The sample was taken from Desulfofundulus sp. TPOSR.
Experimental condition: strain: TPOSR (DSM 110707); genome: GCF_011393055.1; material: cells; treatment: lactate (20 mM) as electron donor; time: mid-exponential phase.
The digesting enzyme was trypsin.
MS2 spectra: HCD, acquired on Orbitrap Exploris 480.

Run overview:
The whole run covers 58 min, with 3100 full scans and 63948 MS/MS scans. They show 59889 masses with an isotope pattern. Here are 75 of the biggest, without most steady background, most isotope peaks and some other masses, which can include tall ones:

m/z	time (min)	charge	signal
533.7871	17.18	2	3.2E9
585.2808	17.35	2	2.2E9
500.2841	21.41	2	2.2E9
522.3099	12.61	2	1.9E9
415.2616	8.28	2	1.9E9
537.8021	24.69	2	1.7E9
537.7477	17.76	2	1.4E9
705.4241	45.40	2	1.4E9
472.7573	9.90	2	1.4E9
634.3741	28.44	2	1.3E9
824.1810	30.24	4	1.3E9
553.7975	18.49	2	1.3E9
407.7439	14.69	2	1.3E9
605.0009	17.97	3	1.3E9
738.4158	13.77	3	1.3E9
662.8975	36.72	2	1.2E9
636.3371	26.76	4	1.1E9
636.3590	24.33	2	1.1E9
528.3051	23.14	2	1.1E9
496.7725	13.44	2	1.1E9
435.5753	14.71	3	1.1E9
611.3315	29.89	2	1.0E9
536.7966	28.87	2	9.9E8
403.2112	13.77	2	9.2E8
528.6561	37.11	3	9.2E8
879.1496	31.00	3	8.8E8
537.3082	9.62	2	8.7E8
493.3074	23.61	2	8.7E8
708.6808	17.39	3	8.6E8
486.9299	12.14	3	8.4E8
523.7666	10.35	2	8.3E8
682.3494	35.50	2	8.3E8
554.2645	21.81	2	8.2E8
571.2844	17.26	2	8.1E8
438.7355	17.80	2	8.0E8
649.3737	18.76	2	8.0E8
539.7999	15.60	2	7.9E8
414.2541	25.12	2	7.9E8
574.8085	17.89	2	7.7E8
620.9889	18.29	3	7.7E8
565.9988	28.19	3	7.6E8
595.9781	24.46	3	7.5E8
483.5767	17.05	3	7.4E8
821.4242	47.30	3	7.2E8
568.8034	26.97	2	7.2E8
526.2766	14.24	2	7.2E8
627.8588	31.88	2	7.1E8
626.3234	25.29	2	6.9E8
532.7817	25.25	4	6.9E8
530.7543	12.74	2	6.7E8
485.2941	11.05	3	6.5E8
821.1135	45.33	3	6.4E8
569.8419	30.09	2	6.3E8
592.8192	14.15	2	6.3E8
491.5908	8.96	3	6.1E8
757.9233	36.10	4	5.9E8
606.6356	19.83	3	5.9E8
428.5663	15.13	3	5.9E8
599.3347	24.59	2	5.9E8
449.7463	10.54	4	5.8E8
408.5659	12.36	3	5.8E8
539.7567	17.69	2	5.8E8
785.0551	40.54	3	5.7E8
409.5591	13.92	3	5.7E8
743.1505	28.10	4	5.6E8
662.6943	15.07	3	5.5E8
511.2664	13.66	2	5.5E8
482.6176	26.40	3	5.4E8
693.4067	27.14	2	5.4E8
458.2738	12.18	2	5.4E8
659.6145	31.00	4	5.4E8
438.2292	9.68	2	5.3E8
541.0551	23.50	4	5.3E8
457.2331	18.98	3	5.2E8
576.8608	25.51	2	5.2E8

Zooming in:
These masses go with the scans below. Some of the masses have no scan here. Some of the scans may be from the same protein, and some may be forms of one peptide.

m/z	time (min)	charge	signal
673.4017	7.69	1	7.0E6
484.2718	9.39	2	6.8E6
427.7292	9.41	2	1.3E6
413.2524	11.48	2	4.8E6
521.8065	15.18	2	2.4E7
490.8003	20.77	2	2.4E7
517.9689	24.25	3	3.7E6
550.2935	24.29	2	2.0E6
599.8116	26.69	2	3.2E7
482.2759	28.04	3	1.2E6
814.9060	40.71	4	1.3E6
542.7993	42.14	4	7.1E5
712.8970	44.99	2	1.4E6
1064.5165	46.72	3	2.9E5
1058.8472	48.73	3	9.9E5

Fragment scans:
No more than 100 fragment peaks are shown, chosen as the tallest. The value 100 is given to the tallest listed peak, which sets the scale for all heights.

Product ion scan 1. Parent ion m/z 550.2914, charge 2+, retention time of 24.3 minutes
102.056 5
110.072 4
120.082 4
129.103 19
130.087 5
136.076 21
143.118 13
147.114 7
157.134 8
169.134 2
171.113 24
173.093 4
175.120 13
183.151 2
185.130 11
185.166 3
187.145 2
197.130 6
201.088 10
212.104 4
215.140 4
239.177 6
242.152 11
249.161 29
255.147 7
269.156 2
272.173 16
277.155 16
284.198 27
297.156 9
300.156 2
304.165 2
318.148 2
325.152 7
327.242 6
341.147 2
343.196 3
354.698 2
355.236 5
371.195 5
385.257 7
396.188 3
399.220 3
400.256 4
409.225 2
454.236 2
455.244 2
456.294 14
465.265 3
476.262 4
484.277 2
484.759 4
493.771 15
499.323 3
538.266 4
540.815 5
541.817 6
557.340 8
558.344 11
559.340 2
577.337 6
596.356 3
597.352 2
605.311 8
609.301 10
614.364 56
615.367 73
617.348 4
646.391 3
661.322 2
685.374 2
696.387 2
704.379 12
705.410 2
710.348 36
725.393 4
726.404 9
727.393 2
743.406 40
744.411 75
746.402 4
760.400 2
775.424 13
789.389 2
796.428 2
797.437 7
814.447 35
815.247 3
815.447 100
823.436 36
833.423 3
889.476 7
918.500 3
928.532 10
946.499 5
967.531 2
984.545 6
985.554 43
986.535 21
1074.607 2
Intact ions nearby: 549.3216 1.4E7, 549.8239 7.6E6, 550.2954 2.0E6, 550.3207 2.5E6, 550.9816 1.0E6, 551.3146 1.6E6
Peptide matches:
1. LYITAEYAR (prob. 0.90)
Source protein: phosphoenolpyruvate carboxykinase (ATP) (SAMN02745219_01648, A0A1M6G6F9, Desulfofundulus thermosubterraneus)
What each peak is: immonium E = 102.056, immonium Y = 136.076, y1 = 175.120, a2 = 249.161, b2 = 277.155, y3 = 409.225, y4 = 538.266, y5 = 609.301, y6 = 710.348, y7 = 823.436
Probable co-eluting peptide: IRAFEESLKPYGIK, charge 3, m/z 550.98; its peaks: y1 = 147.114, y5 = 577.337, b5 = 617.348, b7 = 833.423, b8 = 946.499, b9 = 1074.607

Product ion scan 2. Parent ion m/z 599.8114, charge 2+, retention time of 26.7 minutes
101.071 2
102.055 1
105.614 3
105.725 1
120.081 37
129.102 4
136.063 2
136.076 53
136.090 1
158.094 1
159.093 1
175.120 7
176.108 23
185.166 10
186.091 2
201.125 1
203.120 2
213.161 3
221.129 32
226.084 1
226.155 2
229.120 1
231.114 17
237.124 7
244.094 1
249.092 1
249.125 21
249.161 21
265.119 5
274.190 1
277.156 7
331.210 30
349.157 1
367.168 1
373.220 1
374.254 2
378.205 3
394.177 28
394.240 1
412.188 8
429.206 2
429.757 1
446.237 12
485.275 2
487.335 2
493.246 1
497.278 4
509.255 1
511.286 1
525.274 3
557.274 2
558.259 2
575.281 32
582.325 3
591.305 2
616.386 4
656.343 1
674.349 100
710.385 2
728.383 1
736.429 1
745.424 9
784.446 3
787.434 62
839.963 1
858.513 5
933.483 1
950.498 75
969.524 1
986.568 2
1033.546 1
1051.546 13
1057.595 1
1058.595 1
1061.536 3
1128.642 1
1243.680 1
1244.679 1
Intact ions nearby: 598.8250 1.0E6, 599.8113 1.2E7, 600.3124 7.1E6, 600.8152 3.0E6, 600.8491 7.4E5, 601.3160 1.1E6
Peptide matches:
1. FTYIVEDGVR (prob. 0.99)
Source protein: phosphoenolpyruvate carboxykinase (ATP) (SAMN02745219_01648, A0A1M6G6F9, Desulfofundulus thermosubterraneus)
What each peak is: immonium E = 102.055, immonium F = 120.081, immonium Y = 136.076, y1-NH3 = 158.094, y1 = 175.120, IV-CO internal = 185.166, VE-CO internal = 201.125, IV internal = 213.161, a2 = 221.129, VE internal = 229.120, b2-H2O = 231.114, TY-CO internal = 237.124, b2 = 249.125, YI-CO internal = 249.161, TY internal = 265.119, y2 = 274.190, YI internal = 277.156, y3 = 331.210, TYI internal = 378.205, b3-H2O = 394.177, b3 = 412.188, y4-NH3 = 429.206, y4 = 446.237, a4 = 497.278, b4 = 525.274, y5-H2O = 557.274, y5-NH3 = 558.259, y5 = 575.281, y6-H2O = 656.343, y6 = 674.349, y7 = 787.434, y8 = 950.498, y9 = 1051.546

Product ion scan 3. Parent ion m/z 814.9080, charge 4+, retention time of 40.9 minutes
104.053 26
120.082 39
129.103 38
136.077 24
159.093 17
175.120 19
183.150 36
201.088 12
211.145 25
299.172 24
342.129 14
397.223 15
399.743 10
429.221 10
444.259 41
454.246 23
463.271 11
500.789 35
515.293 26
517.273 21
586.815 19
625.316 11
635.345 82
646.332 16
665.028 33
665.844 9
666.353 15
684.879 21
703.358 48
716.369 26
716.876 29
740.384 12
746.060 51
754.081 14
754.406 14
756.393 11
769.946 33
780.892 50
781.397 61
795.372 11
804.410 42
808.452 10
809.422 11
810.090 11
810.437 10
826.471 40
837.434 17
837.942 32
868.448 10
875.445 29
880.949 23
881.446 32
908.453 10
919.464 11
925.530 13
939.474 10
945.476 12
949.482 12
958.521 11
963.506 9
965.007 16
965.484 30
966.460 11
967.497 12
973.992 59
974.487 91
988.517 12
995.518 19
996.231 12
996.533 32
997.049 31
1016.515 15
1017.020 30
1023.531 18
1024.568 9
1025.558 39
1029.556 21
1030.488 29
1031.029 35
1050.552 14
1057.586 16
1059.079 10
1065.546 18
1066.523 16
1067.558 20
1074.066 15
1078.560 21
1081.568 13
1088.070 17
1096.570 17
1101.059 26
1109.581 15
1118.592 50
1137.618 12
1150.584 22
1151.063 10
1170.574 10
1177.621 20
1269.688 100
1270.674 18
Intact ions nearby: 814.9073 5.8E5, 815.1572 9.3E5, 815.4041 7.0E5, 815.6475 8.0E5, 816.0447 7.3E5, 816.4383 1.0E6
Peptide matches:
1. LTAEQAAAYFMLGESIETSAGDPTRAGQSKR (prob. 0.90)
Source protein: phosphoenolpyruvate carboxykinase (ATP) (SAMN02745219_01648, A0A1M6G6F9, Desulfofundulus thermosubterraneus)
What each peak is: immonium M = 104.053, immonium F = 120.082, immonium Y = 136.077, y1 = 175.120, y9++ = 500.789, y11++ = 586.815, y13++ = 665.844, y14++ = 716.369, y14++ M+1 = 716.876, b8 = 756.393, y15++ = 780.892, y15++ M+1 = 781.397, y16++ = 837.434, y16++ M+1 = 837.942, y17++ = 880.949, y17++ M+1 = 881.446, b9 = 919.464, y18++ = 945.476, y19-NH3++ = 965.484, y19++ = 973.992, y19++ M+1 = 974.487, b10 = 1066.523

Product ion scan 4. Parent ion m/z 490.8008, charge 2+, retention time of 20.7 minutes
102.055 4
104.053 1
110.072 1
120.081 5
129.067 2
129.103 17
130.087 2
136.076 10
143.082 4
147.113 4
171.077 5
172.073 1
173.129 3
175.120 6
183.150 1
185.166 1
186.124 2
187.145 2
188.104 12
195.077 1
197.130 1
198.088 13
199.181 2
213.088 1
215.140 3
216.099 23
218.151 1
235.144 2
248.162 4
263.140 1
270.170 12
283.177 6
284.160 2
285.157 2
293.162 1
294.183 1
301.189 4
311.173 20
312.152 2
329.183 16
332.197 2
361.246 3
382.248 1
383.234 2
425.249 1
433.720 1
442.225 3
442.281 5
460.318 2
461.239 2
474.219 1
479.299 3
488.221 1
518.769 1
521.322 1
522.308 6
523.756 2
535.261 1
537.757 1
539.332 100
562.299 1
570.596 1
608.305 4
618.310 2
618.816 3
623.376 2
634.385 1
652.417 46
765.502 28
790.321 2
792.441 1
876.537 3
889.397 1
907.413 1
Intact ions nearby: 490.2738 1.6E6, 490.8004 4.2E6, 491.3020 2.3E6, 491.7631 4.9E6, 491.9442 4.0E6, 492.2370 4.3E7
Peptide matches:
1. NTIIPPVAR (prob. 0.99)
Source protein: phosphoenolpyruvate carboxykinase (ATP) (SAMN02745219_01648, A0A1M6G6F9, Desulfofundulus thermosubterraneus)
What each peak is: y1 = 175.120, TI-CO internal = 187.145, a2 = 188.104, PV internal = 197.130, b2-H2O = 198.088, TI internal = 215.140, b2 = 216.099, y5++ = 270.170, PPV internal = 294.183, a3 = 301.189, b3-H2O = 311.173, b3 = 329.183, y4-NH3 = 425.249, y4 = 442.281, y5-NH3 = 522.308, y5 = 539.332, y6 = 652.417, y7 = 765.502

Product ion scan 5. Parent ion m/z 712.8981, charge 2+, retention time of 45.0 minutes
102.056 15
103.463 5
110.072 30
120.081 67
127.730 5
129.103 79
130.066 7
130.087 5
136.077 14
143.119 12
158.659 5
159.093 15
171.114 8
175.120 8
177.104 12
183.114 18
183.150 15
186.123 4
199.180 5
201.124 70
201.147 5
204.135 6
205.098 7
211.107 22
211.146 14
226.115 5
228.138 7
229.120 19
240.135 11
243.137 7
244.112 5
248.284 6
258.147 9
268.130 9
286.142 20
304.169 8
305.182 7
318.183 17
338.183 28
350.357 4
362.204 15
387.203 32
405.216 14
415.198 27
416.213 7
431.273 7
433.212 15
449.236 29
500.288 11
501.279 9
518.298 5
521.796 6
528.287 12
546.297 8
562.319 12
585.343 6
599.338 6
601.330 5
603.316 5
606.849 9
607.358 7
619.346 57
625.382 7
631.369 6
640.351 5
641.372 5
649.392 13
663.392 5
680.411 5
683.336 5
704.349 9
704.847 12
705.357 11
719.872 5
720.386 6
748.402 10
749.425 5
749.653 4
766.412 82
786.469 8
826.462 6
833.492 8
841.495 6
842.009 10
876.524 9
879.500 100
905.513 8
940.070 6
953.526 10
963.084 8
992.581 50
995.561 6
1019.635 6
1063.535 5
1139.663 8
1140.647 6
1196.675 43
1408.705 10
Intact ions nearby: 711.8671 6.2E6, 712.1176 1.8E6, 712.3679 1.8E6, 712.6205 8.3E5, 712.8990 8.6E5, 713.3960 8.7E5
Peptide matches:
1. EVGFILFGLSGTGK (prob. 0.99)
Source protein: phosphoenolpyruvate carboxykinase (ATP) (SAMN02745219_01648, A0A1M6G6F9, Desulfofundulus thermosubterraneus)
What each peak is: a1 = 102.056, immonium F = 120.081, y1-H2O = 129.103, y1-NH3 = 130.087, GL-CO internal = 143.119, GL internal = 171.114, GF-CO internal = 177.104, y2-H2O = 186.123, a2 = 201.124, y2 = 204.135, GF internal = 205.098, b2-H2O = 211.107, b2 = 229.120, a3 = 258.147, b3-H2O = 268.130, b3 = 286.142, VGF internal = 304.169, y3 = 305.182, GFI internal = 318.183, y4 = 362.204, a4 = 405.216, b4-H2O = 415.198, b4 = 433.212, y5 = 449.236, a5 = 518.298, b5-H2O = 528.287, b5 = 546.297, y6 = 562.319, y7-H2O = 601.330, y7 = 619.346, b6-H2O = 641.372, y8-H2O = 748.402, y8 = 766.412, y9 = 879.500, y10 = 992.581, y11 = 1139.663, y12 = 1196.675

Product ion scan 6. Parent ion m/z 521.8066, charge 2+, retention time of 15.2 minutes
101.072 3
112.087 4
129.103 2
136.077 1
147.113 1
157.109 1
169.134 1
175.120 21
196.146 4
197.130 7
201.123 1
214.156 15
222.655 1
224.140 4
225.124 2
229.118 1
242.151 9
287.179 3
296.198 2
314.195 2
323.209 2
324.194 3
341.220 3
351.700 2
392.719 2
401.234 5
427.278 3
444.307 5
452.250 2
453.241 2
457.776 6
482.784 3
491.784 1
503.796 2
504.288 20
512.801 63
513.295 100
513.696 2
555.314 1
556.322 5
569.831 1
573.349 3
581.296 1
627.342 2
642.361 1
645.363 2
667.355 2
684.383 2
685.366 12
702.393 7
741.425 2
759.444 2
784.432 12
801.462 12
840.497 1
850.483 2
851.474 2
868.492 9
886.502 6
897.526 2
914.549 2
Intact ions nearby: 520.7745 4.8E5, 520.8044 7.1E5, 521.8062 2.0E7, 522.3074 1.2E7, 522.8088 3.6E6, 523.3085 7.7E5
Peptide matches:
1. QLVEELRR (prob. 0.99)
Source protein: phosphoenolpyruvate carboxykinase (ATP) (SAMN02745219_01648, A0A1M6G6F9, Desulfofundulus thermosubterraneus)
What each peak is: a1 = 101.072, immonium R-NH3 = 112.087, y1-H2O = 157.109, y1 = 175.120, VE-CO internal = 201.123, a2 = 214.156, b2-H2O = 224.140, b2-NH3 = 225.124, VE internal = 229.118, b2 = 242.151, y4++ = 287.179, y2-NH3 = 314.195, b3-H2O = 323.209, b3-NH3 = 324.194, b3 = 341.220, y5++ = 351.700, y6-NH3++ = 392.719, y6++ = 401.234, y3-NH3 = 427.278, y3 = 444.307, b4-H2O = 452.250, b4-NH3 = 453.241, y7++ = 457.776, precursor-H2O++ = 512.801, precursor-NH3++ = 513.295, y4-NH3 = 556.322, y4 = 573.349, b5-H2O = 581.296, y5-H2O = 684.383, y5-NH3 = 685.366, y5 = 702.393, y6-NH3 = 784.432, y6 = 801.462, a7 = 840.497, b7-H2O = 850.483, b7-NH3 = 851.474, b7 = 868.492, y7-NH3 = 897.526, y7 = 914.549

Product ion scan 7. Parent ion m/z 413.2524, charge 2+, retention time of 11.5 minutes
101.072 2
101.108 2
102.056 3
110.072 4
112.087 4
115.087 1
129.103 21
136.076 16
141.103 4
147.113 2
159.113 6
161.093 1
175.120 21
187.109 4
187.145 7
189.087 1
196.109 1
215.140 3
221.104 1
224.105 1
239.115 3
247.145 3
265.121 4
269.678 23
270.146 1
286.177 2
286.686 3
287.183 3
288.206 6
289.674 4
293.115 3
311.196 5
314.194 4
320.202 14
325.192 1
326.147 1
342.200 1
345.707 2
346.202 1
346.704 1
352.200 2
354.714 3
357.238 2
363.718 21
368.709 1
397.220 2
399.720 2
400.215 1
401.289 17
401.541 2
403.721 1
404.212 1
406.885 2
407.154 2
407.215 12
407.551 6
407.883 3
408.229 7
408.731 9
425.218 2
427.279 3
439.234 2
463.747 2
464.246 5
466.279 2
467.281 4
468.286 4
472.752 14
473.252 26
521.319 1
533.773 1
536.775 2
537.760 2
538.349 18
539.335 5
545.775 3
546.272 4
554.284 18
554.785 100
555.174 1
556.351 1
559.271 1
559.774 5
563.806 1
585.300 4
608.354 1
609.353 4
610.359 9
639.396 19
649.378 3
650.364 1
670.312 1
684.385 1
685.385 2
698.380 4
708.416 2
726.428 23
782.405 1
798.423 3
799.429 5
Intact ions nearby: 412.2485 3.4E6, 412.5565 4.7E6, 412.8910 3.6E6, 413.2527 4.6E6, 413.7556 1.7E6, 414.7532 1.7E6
Peptide matches:
1. VSTHILR (prob. 0.99)
Source protein: phosphoenolpyruvate carboxykinase (ATP) (SAMN02745219_01648, A0A1M6G6F9, Desulfofundulus thermosubterraneus)
What each peak is: immonium H = 110.072, immonium R-NH3 = 112.087, a2 = 159.113, y1 = 175.120, b2 = 187.109, y4++ = 269.678, b3-H2O = 270.146, y2 = 288.206, y5-H2O++ = 311.196, y5++ = 320.202, STH internal = 326.147, THI internal = 352.200, y6-H2O++ = 354.714, y6++ = 363.718, a4 = 397.220, y3 = 401.289, b4 = 425.218, STHI internal = 439.234, y4-NH3 = 521.319, y4 = 538.349, y5 = 639.396, y6-H2O = 708.416, y6 = 726.428

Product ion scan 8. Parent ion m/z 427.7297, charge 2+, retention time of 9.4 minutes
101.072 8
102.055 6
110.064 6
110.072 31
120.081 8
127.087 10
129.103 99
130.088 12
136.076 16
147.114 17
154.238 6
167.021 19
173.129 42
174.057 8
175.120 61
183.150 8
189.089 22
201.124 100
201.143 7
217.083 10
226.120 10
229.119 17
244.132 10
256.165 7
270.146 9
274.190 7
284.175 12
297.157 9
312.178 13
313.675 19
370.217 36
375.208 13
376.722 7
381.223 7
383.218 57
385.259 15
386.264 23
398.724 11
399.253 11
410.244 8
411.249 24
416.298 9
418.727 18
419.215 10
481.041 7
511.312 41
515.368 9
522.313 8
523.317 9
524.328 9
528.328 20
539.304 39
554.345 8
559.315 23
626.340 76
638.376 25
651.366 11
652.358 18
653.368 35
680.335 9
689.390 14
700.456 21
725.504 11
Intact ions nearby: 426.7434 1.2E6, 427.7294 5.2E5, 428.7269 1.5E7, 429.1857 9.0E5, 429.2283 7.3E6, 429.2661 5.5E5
Peptide matches:
1. DLDKAHR (prob. 0.99)
Source protein: phosphoenolpyruvate carboxykinase (ATP) (SAMN02745219_01648, A0A1M6G6F9, Desulfofundulus thermosubterraneus)
What each peak is: immonium H = 110.072, y1 = 175.120, a2 = 201.124, b2 = 229.119, y2 = 312.178, y5++ = 313.675, y6++ = 370.217, y3 = 383.218, precursor-H2O++ = 418.727, precursor-NH3++ = 419.215, y4 = 511.312, y5 = 626.340, b6 = 680.335

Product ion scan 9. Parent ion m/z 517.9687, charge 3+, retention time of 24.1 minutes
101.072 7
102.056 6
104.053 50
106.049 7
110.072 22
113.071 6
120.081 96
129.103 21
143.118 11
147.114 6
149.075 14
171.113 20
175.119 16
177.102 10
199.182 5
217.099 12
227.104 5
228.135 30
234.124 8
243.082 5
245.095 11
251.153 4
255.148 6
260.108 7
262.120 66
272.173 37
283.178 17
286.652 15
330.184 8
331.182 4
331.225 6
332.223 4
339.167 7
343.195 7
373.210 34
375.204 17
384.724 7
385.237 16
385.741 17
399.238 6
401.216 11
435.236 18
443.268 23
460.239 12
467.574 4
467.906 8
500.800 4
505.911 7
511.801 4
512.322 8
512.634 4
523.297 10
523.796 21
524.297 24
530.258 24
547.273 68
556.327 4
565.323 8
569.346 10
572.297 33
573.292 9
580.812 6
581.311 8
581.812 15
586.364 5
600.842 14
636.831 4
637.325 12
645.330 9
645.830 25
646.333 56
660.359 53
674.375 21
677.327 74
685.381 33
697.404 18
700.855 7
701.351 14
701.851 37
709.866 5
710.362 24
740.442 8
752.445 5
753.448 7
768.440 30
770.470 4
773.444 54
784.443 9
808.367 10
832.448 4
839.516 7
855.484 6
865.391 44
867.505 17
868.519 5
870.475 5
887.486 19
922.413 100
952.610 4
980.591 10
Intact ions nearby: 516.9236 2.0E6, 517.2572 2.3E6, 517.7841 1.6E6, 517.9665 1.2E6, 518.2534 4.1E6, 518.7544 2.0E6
Peptide matches:
1. RLEIGQAVLHYPR (prob. 0.90)
Source protein: ATP-binding cassette domain-containing protein (GFC01_06470, A0A6N7IPH9, Desulfofundulus thermobenzoicus)
What each peak is: immonium Q = 101.072, immonium E = 102.056, immonium H = 110.072, y1 = 175.119, y2-NH3 = 255.148, y2 = 272.173, y4++ = 286.652, y5++ = 343.195, b7++ = 384.724, b3 = 399.238, y3 = 435.236, b4 = 512.322, b5 = 569.346, y4 = 572.297, y5 = 685.381, b6 = 697.404, a7 = 740.442, b7 = 768.440, y6 = 784.443, a8 = 839.516, y7 = 855.484, b8 = 867.505, b9 = 980.591
Probable co-eluting peptide: LGGMFEEPR, charge 2, m/z 518.25; its peaks: b2 = 171.113, b3 = 228.135, y3 = 401.216, y4 = 530.258, y5 = 677.327, y6 = 808.367, y7 = 865.391, y8 = 922.413

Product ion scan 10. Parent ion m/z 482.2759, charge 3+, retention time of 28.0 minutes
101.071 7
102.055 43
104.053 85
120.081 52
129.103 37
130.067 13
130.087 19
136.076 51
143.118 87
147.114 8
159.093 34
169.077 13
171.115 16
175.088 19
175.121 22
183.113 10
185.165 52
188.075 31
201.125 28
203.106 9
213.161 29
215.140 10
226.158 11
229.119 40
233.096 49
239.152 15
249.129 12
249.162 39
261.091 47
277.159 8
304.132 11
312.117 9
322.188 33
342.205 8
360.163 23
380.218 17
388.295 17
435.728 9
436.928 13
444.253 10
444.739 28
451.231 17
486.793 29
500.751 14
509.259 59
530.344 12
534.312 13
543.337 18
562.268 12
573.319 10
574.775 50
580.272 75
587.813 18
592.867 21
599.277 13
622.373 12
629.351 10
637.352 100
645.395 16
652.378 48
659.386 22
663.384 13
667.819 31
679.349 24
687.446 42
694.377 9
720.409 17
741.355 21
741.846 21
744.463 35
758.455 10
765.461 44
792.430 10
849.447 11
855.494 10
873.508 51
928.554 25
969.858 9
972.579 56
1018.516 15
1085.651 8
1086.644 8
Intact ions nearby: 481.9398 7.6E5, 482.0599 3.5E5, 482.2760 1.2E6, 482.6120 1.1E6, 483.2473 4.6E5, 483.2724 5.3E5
Peptide matches:
1. MEVIVEVEQLKK (prob. 0.99)
Source protein: ATP-binding cassette domain-containing protein (GFC01_06470, A0A6N7IPH9, Desulfofundulus thermobenzoicus)
What each peak is: immonium Q = 101.071, immonium E = 102.055, immonium M = 104.053, y1-H2O = 129.103, y1-NH3 = 130.087, y1 = 147.114, a2 = 233.096, b2 = 261.091, EVI internal = 342.205, b3 = 360.163, y3 = 388.295, y8++ = 486.793, y9++ = 543.337, y10++ = 592.867, y5 = 645.395, y6 = 744.463, y7-H2O = 855.494, y7 = 873.508, y8 = 972.579, y9 = 1085.651
Probable co-eluting peptide: GIVRPELVEEFR, charge 3, m/z 481.94; its peaks: b2 = 171.115, y1 = 175.121, y2 = 322.188, y3 = 451.231, y4 = 580.272, b6 = 652.378, y5 = 679.349, b7 = 765.461, y6 = 792.430

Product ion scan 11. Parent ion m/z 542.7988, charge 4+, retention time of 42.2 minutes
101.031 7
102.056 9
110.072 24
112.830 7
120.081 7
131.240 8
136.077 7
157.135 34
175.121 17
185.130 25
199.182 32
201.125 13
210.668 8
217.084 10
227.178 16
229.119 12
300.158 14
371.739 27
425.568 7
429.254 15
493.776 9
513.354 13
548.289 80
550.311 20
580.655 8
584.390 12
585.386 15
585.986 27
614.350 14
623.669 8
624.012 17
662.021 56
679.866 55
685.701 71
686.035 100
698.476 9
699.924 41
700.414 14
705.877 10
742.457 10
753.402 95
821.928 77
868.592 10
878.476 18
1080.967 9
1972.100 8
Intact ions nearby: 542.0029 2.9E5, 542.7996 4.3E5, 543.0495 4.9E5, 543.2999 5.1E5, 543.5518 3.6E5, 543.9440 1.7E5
Peptide matches:
1. IADLLHFMQLEDAAGRLVR (prob. 0.99)
Source protein: ATP-binding cassette domain-containing protein (GFC01_06470, A0A6N7IPH9, Desulfofundulus thermobenzoicus)
What each peak is: immonium E = 102.056, immonium H = 110.072, immonium F = 120.081, a2 = 157.135, y1 = 175.121, b2 = 185.130, LL-CO internal = 199.182, DL-CO internal = 201.125, LL internal = 227.178, DL internal = 229.119, b3 = 300.158, y7++ = 371.739, y8++ = 429.254, y9++ = 493.776, y14+++ = 548.289, y10++ = 550.311, y15+++ = 585.986, y11++ = 614.350, y16+++ = 623.669, y17+++ = 662.021, y12++ = 679.866, y18+++ = 685.701, y18+++ M+1 = 686.035, y13++ = 753.402, y14++ = 821.928, y15++ = 878.476

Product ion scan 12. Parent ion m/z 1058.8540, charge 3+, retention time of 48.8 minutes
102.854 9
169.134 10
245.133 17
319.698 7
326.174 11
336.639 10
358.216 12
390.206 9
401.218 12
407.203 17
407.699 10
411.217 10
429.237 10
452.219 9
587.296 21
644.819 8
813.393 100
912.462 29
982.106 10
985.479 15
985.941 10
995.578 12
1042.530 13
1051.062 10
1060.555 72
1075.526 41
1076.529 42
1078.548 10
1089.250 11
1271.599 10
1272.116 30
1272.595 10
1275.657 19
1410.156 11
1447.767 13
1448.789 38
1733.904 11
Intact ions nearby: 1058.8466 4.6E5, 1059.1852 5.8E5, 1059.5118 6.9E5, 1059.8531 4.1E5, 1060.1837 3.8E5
Peptide matches:
1. LMLFEPEDPDKKPDLMSIYVPEWPER (prob. 0.90)
Source protein: phosphoenolpyruvate carboxykinase (ATP) (SAMN02745219_01648, A0A1M6G6F9, Desulfofundulus thermosubterraneus)
What each peak is: b2 = 245.133, PDL internal = 326.174, b3 = 358.216, LFE internal = 390.206, y3 = 401.218, y6++ = 407.203, y4 = 587.296, y6 = 813.393, y7 = 912.462, b17-NH3++ = 985.479, y8 = 1075.526, y8 M+1 = 1076.529

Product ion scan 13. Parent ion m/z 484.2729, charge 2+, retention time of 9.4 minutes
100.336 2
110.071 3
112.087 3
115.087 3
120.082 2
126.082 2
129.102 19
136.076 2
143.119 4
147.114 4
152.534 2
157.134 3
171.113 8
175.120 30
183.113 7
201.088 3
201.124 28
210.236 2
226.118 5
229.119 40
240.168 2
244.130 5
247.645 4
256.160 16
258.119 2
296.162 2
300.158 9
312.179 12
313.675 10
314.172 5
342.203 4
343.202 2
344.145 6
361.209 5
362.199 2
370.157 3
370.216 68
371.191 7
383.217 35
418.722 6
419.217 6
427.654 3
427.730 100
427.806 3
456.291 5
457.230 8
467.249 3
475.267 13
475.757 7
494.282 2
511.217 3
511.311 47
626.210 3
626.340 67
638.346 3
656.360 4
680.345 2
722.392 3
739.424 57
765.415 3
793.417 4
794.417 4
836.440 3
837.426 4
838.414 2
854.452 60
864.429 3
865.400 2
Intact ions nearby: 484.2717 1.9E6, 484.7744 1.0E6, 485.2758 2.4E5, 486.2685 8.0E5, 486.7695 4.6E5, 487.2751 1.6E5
Compared with scan 8, this peptide measures about 113.09 Da heavier. The two peak together, so the shorter may have broken off the longer in the ion source. Recurring here: that scan's y1, y2, y3, y4, y5, y5++ and y6++. Shifted by that mass: scan 8's b2 to 342.203 (b3 here), b6 to 793.417 (b7 here).
Peptide matches:
1. IDLDKAHR (prob. 0.99)
Source protein: phosphoenolpyruvate carboxykinase (ATP) (SAMN02745219_01648, A0A1M6G6F9, Desulfofundulus thermosubterraneus)
What each peak is: immonium H = 110.071, immonium R-NH3 = 112.087, y1 = 175.120, a2 = 201.124, b2 = 229.119, DK internal = 244.130, y4-NH3++ = 247.645, y4++ = 256.160, y2 = 312.179, y5++ = 313.675, b3 = 342.203, DLD internal = 344.145, y6-H2O++ = 361.209, y6++ = 370.216, y3 = 383.217, y7-H2O++ = 418.722, y7-NH3++ = 419.217, y7++ = 427.730, b4 = 457.230, precursor-H2O++ = 475.267, precursor-NH3++ = 475.757, y4-NH3 = 494.282, y4 = 511.311, y5 = 626.340, b6 = 656.360, y6-NH3 = 722.392, y6 = 739.424, b7 = 793.417, y7-H2O = 836.440, y7-NH3 = 837.426, y7 = 854.452

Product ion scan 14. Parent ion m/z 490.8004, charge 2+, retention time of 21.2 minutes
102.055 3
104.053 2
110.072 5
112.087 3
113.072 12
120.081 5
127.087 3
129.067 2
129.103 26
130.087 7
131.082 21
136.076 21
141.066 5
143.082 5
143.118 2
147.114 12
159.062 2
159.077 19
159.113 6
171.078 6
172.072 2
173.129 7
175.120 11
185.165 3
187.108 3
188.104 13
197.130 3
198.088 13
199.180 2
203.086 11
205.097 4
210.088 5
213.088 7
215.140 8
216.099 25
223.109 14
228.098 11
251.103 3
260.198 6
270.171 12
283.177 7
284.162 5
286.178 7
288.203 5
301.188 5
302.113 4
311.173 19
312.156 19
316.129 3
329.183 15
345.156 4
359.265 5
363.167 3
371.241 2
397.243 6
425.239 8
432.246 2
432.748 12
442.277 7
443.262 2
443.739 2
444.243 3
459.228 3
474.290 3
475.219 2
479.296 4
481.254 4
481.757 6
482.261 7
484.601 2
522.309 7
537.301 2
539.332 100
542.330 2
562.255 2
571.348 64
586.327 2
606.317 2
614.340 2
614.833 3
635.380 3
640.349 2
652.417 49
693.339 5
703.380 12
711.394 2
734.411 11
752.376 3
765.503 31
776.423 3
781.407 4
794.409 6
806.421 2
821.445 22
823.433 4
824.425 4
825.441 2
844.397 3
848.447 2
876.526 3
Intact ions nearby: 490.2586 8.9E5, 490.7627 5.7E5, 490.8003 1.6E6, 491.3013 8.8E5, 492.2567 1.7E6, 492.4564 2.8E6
The same precursor as scan 4. Shared peaks include scan 4's b2, b3, y1, y4, y5, y5++, y6 and y7.
Peptide matches:
1. NTIIPPVAR (prob. 0.98)
Source protein: phosphoenolpyruvate carboxykinase (ATP) (SAMN02745219_01648, A0A1M6G6F9, Desulfofundulus thermosubterraneus)
What each peak is: immonium R-NH3 = 112.087, y1 = 175.120, a2 = 188.104, b2-H2O = 198.088, b2 = 216.099, y5++ = 270.171, a3 = 301.188, b3-H2O = 311.173, b3-NH3 = 312.156, b3 = 329.183, b4-NH3 = 425.239, y4 = 442.277, y5-NH3 = 522.309, y5 = 539.332, y6 = 652.417, y7 = 765.503

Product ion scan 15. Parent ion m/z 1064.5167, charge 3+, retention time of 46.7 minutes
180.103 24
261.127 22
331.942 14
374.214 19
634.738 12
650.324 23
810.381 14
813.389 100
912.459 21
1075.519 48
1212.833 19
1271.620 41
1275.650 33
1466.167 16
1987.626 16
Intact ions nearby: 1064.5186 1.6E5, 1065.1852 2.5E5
Peptide matches:
1. LM(ox)LFEPEDPDKKPDLMSIYVPEWPER via the M+1 peak (prob. 0.90)
Source protein: phosphoenolpyruvate carboxykinase (ATP) (SAMN02745219_01648, A0A1M6G6F9, Desulfofundulus thermosubterraneus)
What each peak is: b2 = 261.127, b3 = 374.214, b5 = 650.324, y6 = 813.389, y7 = 912.459, y8 = 1075.519, y10 = 1275.650

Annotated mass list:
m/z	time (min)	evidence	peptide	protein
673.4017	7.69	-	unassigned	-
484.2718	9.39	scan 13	IDLDKAHR	phosphoenolpyruvate carboxykinase (ATP) (A0A1M6G6F9)
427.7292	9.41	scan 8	DLDKAHR	phosphoenolpyruvate carboxykinase (ATP) (A0A1M6G6F9)
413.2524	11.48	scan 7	VSTHILR	phosphoenolpyruvate carboxykinase (ATP) (A0A1M6G6F9)
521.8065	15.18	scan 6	QLVEELRR	phosphoenolpyruvate carboxykinase (ATP) (A0A1M6G6F9)
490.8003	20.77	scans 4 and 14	NTIIPPVAR	phosphoenolpyruvate carboxykinase (ATP) (A0A1M6G6F9)
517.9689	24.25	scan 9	RLEIGQAVLHYPR	ATP-binding cassette domain-containing protein (A0A6N7IPH9)
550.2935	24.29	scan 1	LYITAEYAR	phosphoenolpyruvate carboxykinase (ATP) (A0A1M6G6F9)
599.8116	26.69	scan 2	FTYIVEDGVR	phosphoenolpyruvate carboxykinase (ATP) (A0A1M6G6F9)
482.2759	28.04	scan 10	MEVIVEVEQLKK	ATP-binding cassette domain-containing protein (A0A6N7IPH9)
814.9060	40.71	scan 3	LTAEQAAAYFMLGESIETSAGDPTRAGQSKR	phosphoenolpyruvate carboxykinase (ATP) (A0A1M6G6F9)
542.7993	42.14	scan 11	IADLLHFMQLEDAAGRLVR	ATP-binding cassette domain-containing protein (A0A6N7IPH9)
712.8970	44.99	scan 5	EVGFILFGLSGTGK	phosphoenolpyruvate carboxykinase (ATP) (A0A1M6G6F9)
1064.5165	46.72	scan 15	LM(ox)LFEPEDPDKKPDLMSIYVPEWPER via the M+1 peak	phosphoenolpyruvate carboxykinase (ATP) (A0A1M6G6F9)
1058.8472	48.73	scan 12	LMLFEPEDPDKKPDLMSIYVPEWPER	phosphoenolpyruvate carboxykinase (ATP) (A0A1M6G6F9)

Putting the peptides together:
- Scans 1, 2, 3, 4, 5, 6, 7, 8, 12, 13, 14 and 15: 10 peptides of phosphoenolpyruvate carboxykinase (ATP) (SAMN02745219_01648, A0A1M6G6F9, Desulfofundulus thermosubterraneus). These scans cover residues 51-60, 108-116, 123-148, 208-221, 323-330, 338-377, 431-437 and 481-488 of its 513 residues.
- Scans 9, 10 and 11: 3 peptides of ATP-binding cassette domain-containing protein (GFC01_06470, A0A6N7IPH9, Desulfofundulus thermobenzoicus). These scans cover residues 1-12, 116-134 and 143-155 of its 266 residues.